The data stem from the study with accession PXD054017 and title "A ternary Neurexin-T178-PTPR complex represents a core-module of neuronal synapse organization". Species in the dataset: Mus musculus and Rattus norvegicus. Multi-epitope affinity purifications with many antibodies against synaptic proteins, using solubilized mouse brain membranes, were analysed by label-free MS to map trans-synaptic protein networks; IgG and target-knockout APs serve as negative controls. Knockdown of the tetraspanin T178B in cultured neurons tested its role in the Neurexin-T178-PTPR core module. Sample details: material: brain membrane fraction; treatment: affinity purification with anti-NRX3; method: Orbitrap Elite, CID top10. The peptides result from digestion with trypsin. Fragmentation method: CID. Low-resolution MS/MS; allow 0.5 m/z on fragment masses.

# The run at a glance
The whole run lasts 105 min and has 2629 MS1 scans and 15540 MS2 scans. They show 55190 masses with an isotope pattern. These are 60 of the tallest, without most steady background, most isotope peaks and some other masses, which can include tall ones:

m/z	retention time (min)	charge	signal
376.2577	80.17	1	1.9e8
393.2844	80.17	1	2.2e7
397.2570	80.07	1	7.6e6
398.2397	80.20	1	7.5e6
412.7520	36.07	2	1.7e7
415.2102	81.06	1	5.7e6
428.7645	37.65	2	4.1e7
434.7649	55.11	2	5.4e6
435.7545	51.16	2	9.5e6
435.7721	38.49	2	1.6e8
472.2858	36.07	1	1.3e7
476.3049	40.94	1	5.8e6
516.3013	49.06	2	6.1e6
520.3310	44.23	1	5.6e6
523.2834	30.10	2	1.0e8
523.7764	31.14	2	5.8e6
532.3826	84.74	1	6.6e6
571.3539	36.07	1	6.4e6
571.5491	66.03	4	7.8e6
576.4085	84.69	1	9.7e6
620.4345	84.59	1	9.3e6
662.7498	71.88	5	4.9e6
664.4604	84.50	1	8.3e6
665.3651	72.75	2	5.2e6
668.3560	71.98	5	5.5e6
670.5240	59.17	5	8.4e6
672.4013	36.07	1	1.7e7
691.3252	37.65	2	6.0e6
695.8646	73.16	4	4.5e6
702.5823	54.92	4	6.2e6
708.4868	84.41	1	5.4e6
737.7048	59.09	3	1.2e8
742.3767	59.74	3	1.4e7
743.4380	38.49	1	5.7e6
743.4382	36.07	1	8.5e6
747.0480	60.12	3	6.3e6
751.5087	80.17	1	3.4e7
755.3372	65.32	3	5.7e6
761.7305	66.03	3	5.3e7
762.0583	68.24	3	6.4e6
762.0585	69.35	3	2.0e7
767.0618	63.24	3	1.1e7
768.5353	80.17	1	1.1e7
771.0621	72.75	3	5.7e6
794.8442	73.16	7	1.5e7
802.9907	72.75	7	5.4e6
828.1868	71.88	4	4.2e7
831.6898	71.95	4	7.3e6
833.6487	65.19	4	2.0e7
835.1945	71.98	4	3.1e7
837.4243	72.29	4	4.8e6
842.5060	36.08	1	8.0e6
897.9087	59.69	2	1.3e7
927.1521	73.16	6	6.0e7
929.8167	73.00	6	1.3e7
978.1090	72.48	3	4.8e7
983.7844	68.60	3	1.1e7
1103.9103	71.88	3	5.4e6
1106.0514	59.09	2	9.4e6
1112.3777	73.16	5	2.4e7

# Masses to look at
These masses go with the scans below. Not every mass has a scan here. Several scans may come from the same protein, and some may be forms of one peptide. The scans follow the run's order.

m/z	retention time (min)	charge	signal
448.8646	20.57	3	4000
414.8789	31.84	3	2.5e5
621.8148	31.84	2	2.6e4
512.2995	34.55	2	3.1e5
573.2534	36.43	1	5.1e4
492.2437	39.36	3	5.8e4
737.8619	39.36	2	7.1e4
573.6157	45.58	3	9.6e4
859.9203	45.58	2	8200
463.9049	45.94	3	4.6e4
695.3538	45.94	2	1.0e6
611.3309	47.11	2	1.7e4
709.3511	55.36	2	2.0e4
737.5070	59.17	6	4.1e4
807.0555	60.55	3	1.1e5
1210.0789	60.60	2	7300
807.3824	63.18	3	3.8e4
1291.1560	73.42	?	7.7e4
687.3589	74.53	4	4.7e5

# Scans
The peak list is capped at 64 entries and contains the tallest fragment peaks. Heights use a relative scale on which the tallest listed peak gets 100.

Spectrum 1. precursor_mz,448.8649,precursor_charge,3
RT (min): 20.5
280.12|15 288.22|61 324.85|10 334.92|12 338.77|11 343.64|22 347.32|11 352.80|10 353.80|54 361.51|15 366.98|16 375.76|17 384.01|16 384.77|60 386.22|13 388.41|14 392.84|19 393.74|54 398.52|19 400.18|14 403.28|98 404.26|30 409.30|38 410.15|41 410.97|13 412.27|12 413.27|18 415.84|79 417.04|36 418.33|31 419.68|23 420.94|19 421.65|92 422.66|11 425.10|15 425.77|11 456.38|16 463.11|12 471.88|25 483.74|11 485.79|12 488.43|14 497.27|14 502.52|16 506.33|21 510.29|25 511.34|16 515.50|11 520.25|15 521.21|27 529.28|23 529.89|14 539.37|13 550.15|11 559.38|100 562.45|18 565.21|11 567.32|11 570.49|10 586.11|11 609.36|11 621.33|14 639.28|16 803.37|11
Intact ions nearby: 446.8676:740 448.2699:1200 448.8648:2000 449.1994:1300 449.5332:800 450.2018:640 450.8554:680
Matched peaks:
288.22 y2+
403.28 y3+
559.38 y4+
353.80 y5++
418.33 y6++
510.29 b4+
639.28 b5+
393.74 b6++
471.88 b7++
529.28 b8++
586.11 b9++
404.26 y3+ 13C
Peptide call: NHEEEM(ox)K(fo)DLR, probability 0.90
Protein: Keratin, type I cytoskeletal 10 (KRT10, P13645, Homo sapiens) (or a close relative), a common contaminant

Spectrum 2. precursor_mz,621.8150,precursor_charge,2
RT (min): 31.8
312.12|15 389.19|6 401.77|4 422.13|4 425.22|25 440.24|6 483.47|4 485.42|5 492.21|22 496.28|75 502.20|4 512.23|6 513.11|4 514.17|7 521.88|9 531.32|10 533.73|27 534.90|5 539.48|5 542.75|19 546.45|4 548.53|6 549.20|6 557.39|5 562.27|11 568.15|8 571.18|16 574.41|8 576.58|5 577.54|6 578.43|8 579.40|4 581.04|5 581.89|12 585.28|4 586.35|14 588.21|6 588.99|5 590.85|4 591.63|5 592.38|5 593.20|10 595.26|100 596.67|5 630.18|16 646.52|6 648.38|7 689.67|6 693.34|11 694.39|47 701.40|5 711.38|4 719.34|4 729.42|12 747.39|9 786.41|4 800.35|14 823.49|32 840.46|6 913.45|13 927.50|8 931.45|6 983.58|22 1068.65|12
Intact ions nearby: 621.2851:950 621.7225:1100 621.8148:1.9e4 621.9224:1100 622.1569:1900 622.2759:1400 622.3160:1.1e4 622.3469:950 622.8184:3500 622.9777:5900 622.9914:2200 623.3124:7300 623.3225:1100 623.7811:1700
Matched peaks:
312.12 y2+
425.22 y3+
496.28 y4+
595.26 y5+
694.39 y6+
823.49 y7+
983.58 y8+
492.21 y8++
542.75 y9++
571.18 y10++
549.20 b5+
648.38 b6+
747.39 b7+
931.45 b9+
533.73 y9-H2O++
562.27 y10-H2O++
630.18 b6-H2O+
800.35 b8-H2O+
913.45 b9-H2O+
719.34 a7+
Peptide call: TGTC(cam)EVVALHR, probability 0.99
Protein: Chemokine-like protein TAFA-2 (Tafa2, Q7TPG7)

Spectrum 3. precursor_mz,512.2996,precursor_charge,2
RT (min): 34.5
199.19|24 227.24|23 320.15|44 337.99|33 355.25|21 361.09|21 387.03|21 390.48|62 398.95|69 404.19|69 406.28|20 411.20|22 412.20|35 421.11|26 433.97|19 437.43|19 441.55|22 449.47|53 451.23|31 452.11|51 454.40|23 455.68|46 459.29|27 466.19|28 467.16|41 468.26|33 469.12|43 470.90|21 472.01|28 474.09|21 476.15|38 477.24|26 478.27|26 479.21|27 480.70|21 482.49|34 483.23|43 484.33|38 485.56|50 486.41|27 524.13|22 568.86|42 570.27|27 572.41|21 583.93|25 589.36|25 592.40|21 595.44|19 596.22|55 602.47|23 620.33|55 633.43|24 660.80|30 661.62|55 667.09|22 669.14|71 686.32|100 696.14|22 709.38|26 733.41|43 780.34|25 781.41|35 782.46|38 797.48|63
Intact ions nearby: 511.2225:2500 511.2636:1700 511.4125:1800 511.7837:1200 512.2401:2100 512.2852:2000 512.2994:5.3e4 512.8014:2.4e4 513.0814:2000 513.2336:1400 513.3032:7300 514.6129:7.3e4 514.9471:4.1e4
Matched peaks: nothing assigned
Peptide call: unassigned

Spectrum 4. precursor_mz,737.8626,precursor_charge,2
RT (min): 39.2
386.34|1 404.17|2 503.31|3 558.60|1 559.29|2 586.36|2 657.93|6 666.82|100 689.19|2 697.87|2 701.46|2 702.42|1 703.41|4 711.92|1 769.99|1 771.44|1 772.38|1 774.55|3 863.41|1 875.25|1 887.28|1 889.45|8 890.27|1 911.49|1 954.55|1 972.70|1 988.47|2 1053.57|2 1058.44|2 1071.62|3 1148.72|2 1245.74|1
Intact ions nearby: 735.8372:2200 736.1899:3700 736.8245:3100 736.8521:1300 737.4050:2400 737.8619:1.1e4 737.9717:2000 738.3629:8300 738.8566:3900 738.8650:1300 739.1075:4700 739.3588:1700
Matched peaks:
503.31 y4+
703.41 y6+
774.55 y7+
889.45 y8+
988.47 y9+
1148.72 y10+
666.82 y12++
701.46 b7+
1071.62 b11+
657.93 y12-H2O++
702.42 b7+ 13C
890.27 y8+ 13C
Peptide call: AAPSC(cam)VDASIVEQK, probability 0.99
Protein: Chemokine-like protein TAFA-2 (Tafa2, Q7TPG7)

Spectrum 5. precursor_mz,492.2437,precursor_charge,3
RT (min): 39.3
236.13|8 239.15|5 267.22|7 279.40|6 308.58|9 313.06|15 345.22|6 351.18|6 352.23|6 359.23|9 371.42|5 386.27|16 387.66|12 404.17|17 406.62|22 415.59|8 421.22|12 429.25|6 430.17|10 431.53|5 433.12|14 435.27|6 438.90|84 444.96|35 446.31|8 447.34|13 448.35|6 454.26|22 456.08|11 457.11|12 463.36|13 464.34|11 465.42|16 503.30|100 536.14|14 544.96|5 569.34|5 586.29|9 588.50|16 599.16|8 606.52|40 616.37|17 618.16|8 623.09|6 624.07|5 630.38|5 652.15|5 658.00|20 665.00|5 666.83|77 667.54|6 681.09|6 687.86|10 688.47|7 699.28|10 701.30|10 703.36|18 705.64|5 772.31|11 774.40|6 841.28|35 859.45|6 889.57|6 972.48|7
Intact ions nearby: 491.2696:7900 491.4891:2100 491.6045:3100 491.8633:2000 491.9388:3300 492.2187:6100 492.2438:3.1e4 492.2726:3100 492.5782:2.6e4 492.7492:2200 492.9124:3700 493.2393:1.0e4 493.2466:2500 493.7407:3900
Same neutral mass as scan 4, in a different charge state and at about the same time. The peaks in common include scan 4's b7+, y4+, y6+, y7+, y8+ and y12++.
Matched peaks:
404.17 y3+
503.30 y4+
616.37 y5+
703.36 y6+
352.23 y6++
774.40 y7+
387.66 y7++
889.57 y8+
444.96 y8++
666.83 y12++
586.29 b6+
701.30 b7+
351.18 b7++
772.31 b8+
859.45 b9+
430.17 b9++
972.48 b10+
536.14 b11++
665.00 b13++
841.28 b9-H2O+
421.22 b9-H2O++
Peptide call: AAPSC(cam)VDASIVEQK, probability 0.99
Protein: Chemokine-like protein TAFA-2 (Tafa2, Q7TPG7)

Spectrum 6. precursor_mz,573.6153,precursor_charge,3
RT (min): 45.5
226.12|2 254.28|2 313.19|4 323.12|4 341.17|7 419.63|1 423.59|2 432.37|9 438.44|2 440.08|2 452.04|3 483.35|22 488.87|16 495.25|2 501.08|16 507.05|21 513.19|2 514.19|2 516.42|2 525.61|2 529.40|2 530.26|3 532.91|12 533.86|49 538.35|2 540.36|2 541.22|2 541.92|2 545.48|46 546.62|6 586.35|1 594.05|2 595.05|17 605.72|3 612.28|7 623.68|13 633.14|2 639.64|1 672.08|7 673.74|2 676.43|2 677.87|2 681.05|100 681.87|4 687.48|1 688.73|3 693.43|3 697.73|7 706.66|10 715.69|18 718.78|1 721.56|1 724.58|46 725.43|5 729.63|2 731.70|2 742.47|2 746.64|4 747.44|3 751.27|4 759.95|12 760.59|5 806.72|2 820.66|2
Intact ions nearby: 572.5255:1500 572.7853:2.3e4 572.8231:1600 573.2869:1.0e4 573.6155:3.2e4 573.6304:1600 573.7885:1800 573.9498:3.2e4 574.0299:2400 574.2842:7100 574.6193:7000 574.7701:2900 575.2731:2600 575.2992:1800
Matched peaks:
432.37 y7++
488.87 y8++
545.48 y9++
595.05 y10++
623.68 y11++
681.05 y12++
724.58 y13++
483.35 y13+++
759.95 y14++
507.05 y14+++
501.08 y14-H2O+++
341.17 b4-H2O+
514.19 b6-NH3+
612.28 b7-H2O+
715.69 b14++ or y13-H2O++
Peptide call: EAASN(deam)GVLIQMEKGDR, probability 0.95
Protein: Cerebellin-1 (Cbln1, Q9R171)

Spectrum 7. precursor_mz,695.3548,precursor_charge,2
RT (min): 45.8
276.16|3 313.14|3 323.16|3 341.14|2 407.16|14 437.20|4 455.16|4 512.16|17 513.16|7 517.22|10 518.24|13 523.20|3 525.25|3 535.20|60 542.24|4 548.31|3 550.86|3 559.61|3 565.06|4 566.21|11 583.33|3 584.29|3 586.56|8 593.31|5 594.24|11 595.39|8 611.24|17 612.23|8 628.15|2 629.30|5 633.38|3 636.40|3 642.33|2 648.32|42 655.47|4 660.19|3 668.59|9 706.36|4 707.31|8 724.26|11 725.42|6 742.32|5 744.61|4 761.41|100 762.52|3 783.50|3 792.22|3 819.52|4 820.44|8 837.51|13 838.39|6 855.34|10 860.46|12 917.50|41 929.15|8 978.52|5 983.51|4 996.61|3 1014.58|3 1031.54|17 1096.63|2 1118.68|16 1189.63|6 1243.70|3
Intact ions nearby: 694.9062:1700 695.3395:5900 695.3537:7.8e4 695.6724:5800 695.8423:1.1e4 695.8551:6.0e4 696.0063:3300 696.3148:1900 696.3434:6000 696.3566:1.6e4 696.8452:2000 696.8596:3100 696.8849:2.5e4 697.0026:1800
Matched peaks:
276.16 y2+
407.16 y3+
535.20 y4+
648.32 y5+
761.41 y6+
860.46 y7+
917.50 y8+
1031.54 y9+
1118.68 y10+
1189.63 y11+
629.30 b7+
742.32 b8+
855.34 b9+
983.51 b10+
517.22 y4-H2O+
518.24 y4-NH3+
1014.58 y9-NH3+
341.14 b4-H2O+
455.16 b5-H2O+
512.16 b6-H2O+
611.24 b7-H2O+
724.26 b8-H2O+
837.51 b9-H2O+
762.52 y6+ 13C
Peptide call: EAASNGVLIQMEK, probability 0.99
Protein: Cerebellin-1 (Cbln1, Q9R171)

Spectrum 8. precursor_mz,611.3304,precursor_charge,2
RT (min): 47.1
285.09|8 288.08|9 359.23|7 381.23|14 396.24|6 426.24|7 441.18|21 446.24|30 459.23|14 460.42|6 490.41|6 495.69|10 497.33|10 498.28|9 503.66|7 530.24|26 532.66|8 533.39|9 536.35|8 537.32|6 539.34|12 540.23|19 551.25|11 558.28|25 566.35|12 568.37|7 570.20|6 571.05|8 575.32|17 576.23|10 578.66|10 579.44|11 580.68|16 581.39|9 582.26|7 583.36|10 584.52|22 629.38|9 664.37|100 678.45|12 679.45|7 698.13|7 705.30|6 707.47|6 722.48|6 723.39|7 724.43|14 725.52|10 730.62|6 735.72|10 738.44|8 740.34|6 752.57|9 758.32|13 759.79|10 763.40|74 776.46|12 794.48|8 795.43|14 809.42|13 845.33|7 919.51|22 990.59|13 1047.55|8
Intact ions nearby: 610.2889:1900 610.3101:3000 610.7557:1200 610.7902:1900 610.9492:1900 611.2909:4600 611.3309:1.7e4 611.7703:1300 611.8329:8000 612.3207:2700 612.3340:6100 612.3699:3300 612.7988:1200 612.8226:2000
Matched peaks:
288.08 y2+
359.23 y3+
446.24 y4+
664.37 y6+
763.40 y7+
919.51 y8+
990.59 y9+
539.34 y10++
459.23 b5+
558.28 b6+
629.38 b7+
776.46 b8+
1047.55 b11+
575.32 y5-H2O+
285.09 b4-H2O+
441.18 b5-H2O+
540.23 b6-H2O+
758.32 b8-H2O+
845.33 b9-H2O+
Peptide call: SGSAK(fo)VAFSAIR, probability 0.90
Protein: Cerebellin-1 (Cbln1, Q9R171)

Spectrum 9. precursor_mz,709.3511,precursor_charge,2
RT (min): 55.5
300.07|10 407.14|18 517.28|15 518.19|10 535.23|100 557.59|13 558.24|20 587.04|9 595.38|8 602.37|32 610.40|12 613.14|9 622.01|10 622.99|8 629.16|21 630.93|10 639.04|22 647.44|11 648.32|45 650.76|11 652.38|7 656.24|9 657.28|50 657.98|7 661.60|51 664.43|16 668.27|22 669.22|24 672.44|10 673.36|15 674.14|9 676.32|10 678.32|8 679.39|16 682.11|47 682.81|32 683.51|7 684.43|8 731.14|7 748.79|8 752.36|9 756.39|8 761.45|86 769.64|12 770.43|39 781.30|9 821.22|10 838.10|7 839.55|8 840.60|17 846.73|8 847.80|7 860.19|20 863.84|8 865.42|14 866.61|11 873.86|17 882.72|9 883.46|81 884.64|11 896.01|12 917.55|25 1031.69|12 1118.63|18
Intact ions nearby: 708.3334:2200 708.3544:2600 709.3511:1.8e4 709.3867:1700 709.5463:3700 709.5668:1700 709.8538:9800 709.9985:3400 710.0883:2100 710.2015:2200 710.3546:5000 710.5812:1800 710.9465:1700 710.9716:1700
Compared with scan 7, the neutral mass is about 27.99 Da heavier. Recurring here: that scan's y3+, y4+, y5+, y6+, y8+, y9+ and y10+. Moved by the same mass: scan 7's b7+ to 657.28, b8+ to 770.43, b9+ to 883.46.
Matched peaks:
407.14 y3+
535.23 y4+
648.32 y5+
761.45 y6+
917.55 y8+
1031.69 y9+
1118.63 y10+
595.38 y11++
630.93 y12++
300.07 b3+
558.24 b6+
657.28 b7+
770.43 b8+
883.46 b9+
517.28 y4-H2O+
752.36 b8-H2O+
865.42 b9-H2O+
884.64 b9+ 13C
Peptide call: (fo)-EAASNGVLIQMEK, probability 0.90
Protein: Cerebellin-1 (Cbln1, Q9R171)

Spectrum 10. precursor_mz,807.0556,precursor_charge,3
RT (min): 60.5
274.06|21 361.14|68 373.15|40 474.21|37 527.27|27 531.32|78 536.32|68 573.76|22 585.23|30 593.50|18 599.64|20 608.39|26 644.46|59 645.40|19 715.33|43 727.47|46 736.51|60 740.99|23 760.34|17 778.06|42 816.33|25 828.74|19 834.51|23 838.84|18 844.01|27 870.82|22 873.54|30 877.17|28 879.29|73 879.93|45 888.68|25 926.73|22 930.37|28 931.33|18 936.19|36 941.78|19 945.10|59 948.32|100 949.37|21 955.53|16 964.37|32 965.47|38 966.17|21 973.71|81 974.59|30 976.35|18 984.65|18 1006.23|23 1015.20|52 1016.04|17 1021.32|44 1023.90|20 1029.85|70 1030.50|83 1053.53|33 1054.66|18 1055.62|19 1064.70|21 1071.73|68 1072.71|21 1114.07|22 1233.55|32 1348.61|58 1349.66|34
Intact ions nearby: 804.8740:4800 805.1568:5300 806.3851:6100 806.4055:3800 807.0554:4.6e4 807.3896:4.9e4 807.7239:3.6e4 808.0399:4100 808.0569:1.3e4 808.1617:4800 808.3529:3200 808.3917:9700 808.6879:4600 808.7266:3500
Matched peaks:
361.14 y3+
474.21 y4+
531.32 y5+
644.46 y6+
715.33 y7+
873.54 y9+
536.32 y11++
736.51 y15++
1023.90 y20++
373.15 b3+
948.32 b8+
573.76 b10++
1233.55 b11+
1348.61 b12+
888.68 b17++
945.10 b18++
973.71 b19++
1029.85 b20++
527.27 y11-H2O++
930.37 b8-H2O+
608.39 b11-H2O++
844.01 b16-H2O++
964.37 b19-H2O++
1114.07 b22-H2O++
274.06 b2+ or y2+
816.33 b7-H2O+ or y8+
1064.70 y21-H2O++ or b21-H2O++
645.40 y6+ 13C
949.37 b8+ 13C
1349.66 b12+ 13C
Peptide call: C(cam)LVVC(cam)DSNPTSDPTGTALGISVR, probability 0.99
Protein: Cerebellin-1 (Cbln1, Q9R171)

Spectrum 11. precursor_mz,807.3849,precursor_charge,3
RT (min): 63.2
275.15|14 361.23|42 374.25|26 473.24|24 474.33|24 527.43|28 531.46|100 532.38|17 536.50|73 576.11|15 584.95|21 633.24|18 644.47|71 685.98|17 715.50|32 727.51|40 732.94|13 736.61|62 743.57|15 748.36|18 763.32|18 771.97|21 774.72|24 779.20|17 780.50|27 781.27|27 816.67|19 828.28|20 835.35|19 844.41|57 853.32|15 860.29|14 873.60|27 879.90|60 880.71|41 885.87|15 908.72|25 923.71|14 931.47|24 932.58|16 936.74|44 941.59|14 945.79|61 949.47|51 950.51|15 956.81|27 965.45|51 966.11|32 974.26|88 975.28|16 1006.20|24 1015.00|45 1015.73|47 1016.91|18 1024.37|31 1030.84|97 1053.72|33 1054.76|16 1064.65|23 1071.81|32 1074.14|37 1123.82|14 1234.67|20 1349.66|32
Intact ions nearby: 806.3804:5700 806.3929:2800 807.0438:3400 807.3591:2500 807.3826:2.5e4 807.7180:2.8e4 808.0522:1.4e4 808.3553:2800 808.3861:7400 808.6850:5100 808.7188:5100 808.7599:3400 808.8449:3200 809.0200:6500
Matched peaks: nothing assigned
Peptide call: none found

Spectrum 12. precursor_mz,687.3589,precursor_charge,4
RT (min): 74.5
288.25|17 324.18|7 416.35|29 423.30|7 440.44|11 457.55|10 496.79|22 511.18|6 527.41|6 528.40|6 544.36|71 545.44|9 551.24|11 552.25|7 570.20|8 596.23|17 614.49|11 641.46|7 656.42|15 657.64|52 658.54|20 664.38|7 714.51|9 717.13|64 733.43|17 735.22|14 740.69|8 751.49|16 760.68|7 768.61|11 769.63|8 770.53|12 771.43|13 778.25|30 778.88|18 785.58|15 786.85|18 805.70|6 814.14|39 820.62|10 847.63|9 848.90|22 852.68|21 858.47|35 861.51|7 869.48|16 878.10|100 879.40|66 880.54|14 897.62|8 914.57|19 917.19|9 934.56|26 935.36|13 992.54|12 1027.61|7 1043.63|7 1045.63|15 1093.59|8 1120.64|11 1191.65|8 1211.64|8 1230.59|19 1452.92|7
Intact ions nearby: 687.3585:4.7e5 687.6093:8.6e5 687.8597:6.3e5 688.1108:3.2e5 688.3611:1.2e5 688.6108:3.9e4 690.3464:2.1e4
Matched peaks:
288.25 y2+
416.35 y3+
544.36 y4+
785.58 y6+
914.57 y7+
1043.63 y8+
614.49 y10++
714.51 y12++
778.25 y13++
814.14 y14++
878.10 y15++
934.56 y16++
324.18 b2+
423.30 b3+
551.24 b4+
664.38 b5+
879.40 b7+
440.44 b7++
992.54 b8+
496.79 b8++
1120.64 b9+
1191.65 b10+
717.13 b12++
760.68 b13++
852.68 b15++
917.19 b16++
1045.63 b18++
1230.59 b21++
527.41 y4-NH3+
897.62 y7-NH3+
733.43 b6-H2O+
861.51 b7-H2O+
657.64 y5+ or y11++
751.49 b6+ or b13-H2O++
545.44 y4+ 13C
880.54 b7+ 13C
Peptide call: YC(cam)VQLSQIQAQISALEEQLQQIR, probability 0.99
Protein: Keratin, type I cytoskeletal 10 (KRT10, P13645, Homo sapiens) (or a close relative), a common contaminant

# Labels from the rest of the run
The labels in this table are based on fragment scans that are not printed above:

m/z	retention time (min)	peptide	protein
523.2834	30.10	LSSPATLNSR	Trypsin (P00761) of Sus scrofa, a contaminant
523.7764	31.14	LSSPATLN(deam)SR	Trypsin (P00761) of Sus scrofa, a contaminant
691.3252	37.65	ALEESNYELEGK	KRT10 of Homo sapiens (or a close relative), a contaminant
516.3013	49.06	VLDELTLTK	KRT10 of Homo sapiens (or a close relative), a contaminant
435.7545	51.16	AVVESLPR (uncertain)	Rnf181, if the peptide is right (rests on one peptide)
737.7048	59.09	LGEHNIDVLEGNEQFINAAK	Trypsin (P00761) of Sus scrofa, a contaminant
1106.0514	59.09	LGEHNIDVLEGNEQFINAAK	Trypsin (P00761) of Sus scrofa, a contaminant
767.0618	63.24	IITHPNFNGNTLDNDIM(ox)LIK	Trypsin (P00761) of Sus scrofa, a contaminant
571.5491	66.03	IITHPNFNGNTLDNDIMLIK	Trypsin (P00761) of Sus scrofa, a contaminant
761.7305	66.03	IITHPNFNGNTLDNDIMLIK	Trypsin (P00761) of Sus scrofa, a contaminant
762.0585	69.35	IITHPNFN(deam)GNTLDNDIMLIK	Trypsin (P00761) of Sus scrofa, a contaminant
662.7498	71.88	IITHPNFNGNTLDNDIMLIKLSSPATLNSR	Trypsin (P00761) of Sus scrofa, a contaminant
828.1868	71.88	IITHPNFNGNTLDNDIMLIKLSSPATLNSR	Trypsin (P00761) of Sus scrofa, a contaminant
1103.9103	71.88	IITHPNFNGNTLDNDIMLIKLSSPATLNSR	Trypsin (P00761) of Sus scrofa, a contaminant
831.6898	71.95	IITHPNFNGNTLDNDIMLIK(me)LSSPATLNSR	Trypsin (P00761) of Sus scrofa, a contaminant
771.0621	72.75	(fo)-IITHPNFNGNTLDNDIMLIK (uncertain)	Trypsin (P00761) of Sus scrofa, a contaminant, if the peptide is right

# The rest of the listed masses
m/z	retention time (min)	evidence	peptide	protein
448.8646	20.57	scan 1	NHEEEM(ox)K(fo)DLR	KRT10 of Homo sapiens (or a close relative), a contaminant
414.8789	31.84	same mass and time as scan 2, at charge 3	TGTC(cam)EVVALHR	Tafa2
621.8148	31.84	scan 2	TGTC(cam)EVVALHR	Tafa2
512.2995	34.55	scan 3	unknown	-
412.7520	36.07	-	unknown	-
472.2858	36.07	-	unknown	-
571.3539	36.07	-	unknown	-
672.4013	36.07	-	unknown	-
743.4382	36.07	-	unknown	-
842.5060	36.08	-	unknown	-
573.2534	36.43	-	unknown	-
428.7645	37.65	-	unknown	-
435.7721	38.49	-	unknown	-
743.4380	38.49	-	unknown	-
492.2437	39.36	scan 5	AAPSC(cam)VDASIVEQK	Tafa2
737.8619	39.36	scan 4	AAPSC(cam)VDASIVEQK	Tafa2
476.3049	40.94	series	likely an ethoxylated polymer, one of a series with steps of C2H4O	-
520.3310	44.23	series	likely an ethoxylated polymer, one of a series with steps of C2H4O	-
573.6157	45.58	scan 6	EAASN(deam)GVLIQMEKGDR	Cbln1
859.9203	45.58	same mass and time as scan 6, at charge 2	EAASN(deam)GVLIQMEKGDR	Cbln1
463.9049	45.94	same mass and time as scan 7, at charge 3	EAASNGVLIQMEK	Cbln1
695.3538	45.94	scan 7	EAASNGVLIQMEK	Cbln1
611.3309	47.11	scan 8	SGSAK(fo)VAFSAIR	Cbln1
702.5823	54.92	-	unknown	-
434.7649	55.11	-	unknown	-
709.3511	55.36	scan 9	(fo)-EAASNGVLIQMEK	Cbln1
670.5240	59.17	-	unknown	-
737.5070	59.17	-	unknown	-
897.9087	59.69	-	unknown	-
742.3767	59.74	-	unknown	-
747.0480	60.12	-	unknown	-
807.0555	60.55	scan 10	C(cam)LVVC(cam)DSNPTSDPTGTALGISVR	Cbln1
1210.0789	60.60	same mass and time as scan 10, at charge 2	C(cam)LVVC(cam)DSNPTSDPTGTALGISVR	Cbln1
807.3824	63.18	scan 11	unknown	-
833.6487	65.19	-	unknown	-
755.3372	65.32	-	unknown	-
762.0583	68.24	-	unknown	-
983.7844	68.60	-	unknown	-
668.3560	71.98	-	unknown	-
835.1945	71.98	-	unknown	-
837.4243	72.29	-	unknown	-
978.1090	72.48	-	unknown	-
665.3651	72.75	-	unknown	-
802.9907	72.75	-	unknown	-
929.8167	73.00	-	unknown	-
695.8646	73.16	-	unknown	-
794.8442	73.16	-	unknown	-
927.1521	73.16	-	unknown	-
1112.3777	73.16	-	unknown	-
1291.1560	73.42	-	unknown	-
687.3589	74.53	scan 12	YC(cam)VQLSQIQAQISALEEQLQQIR	KRT10 of Homo sapiens (or a close relative), a contaminant
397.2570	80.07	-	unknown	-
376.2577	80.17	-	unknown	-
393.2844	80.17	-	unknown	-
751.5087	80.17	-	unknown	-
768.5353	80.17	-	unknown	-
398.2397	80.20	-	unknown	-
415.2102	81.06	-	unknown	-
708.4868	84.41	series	likely an ethoxylated polymer, one of a series with steps of C2H4O	-
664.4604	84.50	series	likely an ethoxylated polymer, one of a series with steps of C2H4O	-
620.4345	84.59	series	likely an ethoxylated polymer, one of a series with steps of C2H4O	-
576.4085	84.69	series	likely an ethoxylated polymer, one of a series with steps of C2H4O	-
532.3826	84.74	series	likely an ethoxylated polymer, one of a series with steps of C2H4O	-

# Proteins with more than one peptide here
- Scans 1 and 12: 2 peptides of Keratin, type I cytoskeletal 10 (KRT10, P13645, Homo sapiens), a common contaminant. These scans cover residues 286-295 and 400-422 of its 584 residues.
- Scans 2, 4 and 5: 2 peptides of Chemokine-like protein TAFA-2 (Tafa2, Q7TPG7). These scans cover residues 41-51 and 80-93 of its 131 residues.
- Scans 6, 7, 8, 9 and 10: 4 peptides of Cerebellin-1 (Cbln1, Q9R171). These scans cover residues 34-68 and 151-166 of its 193 residues.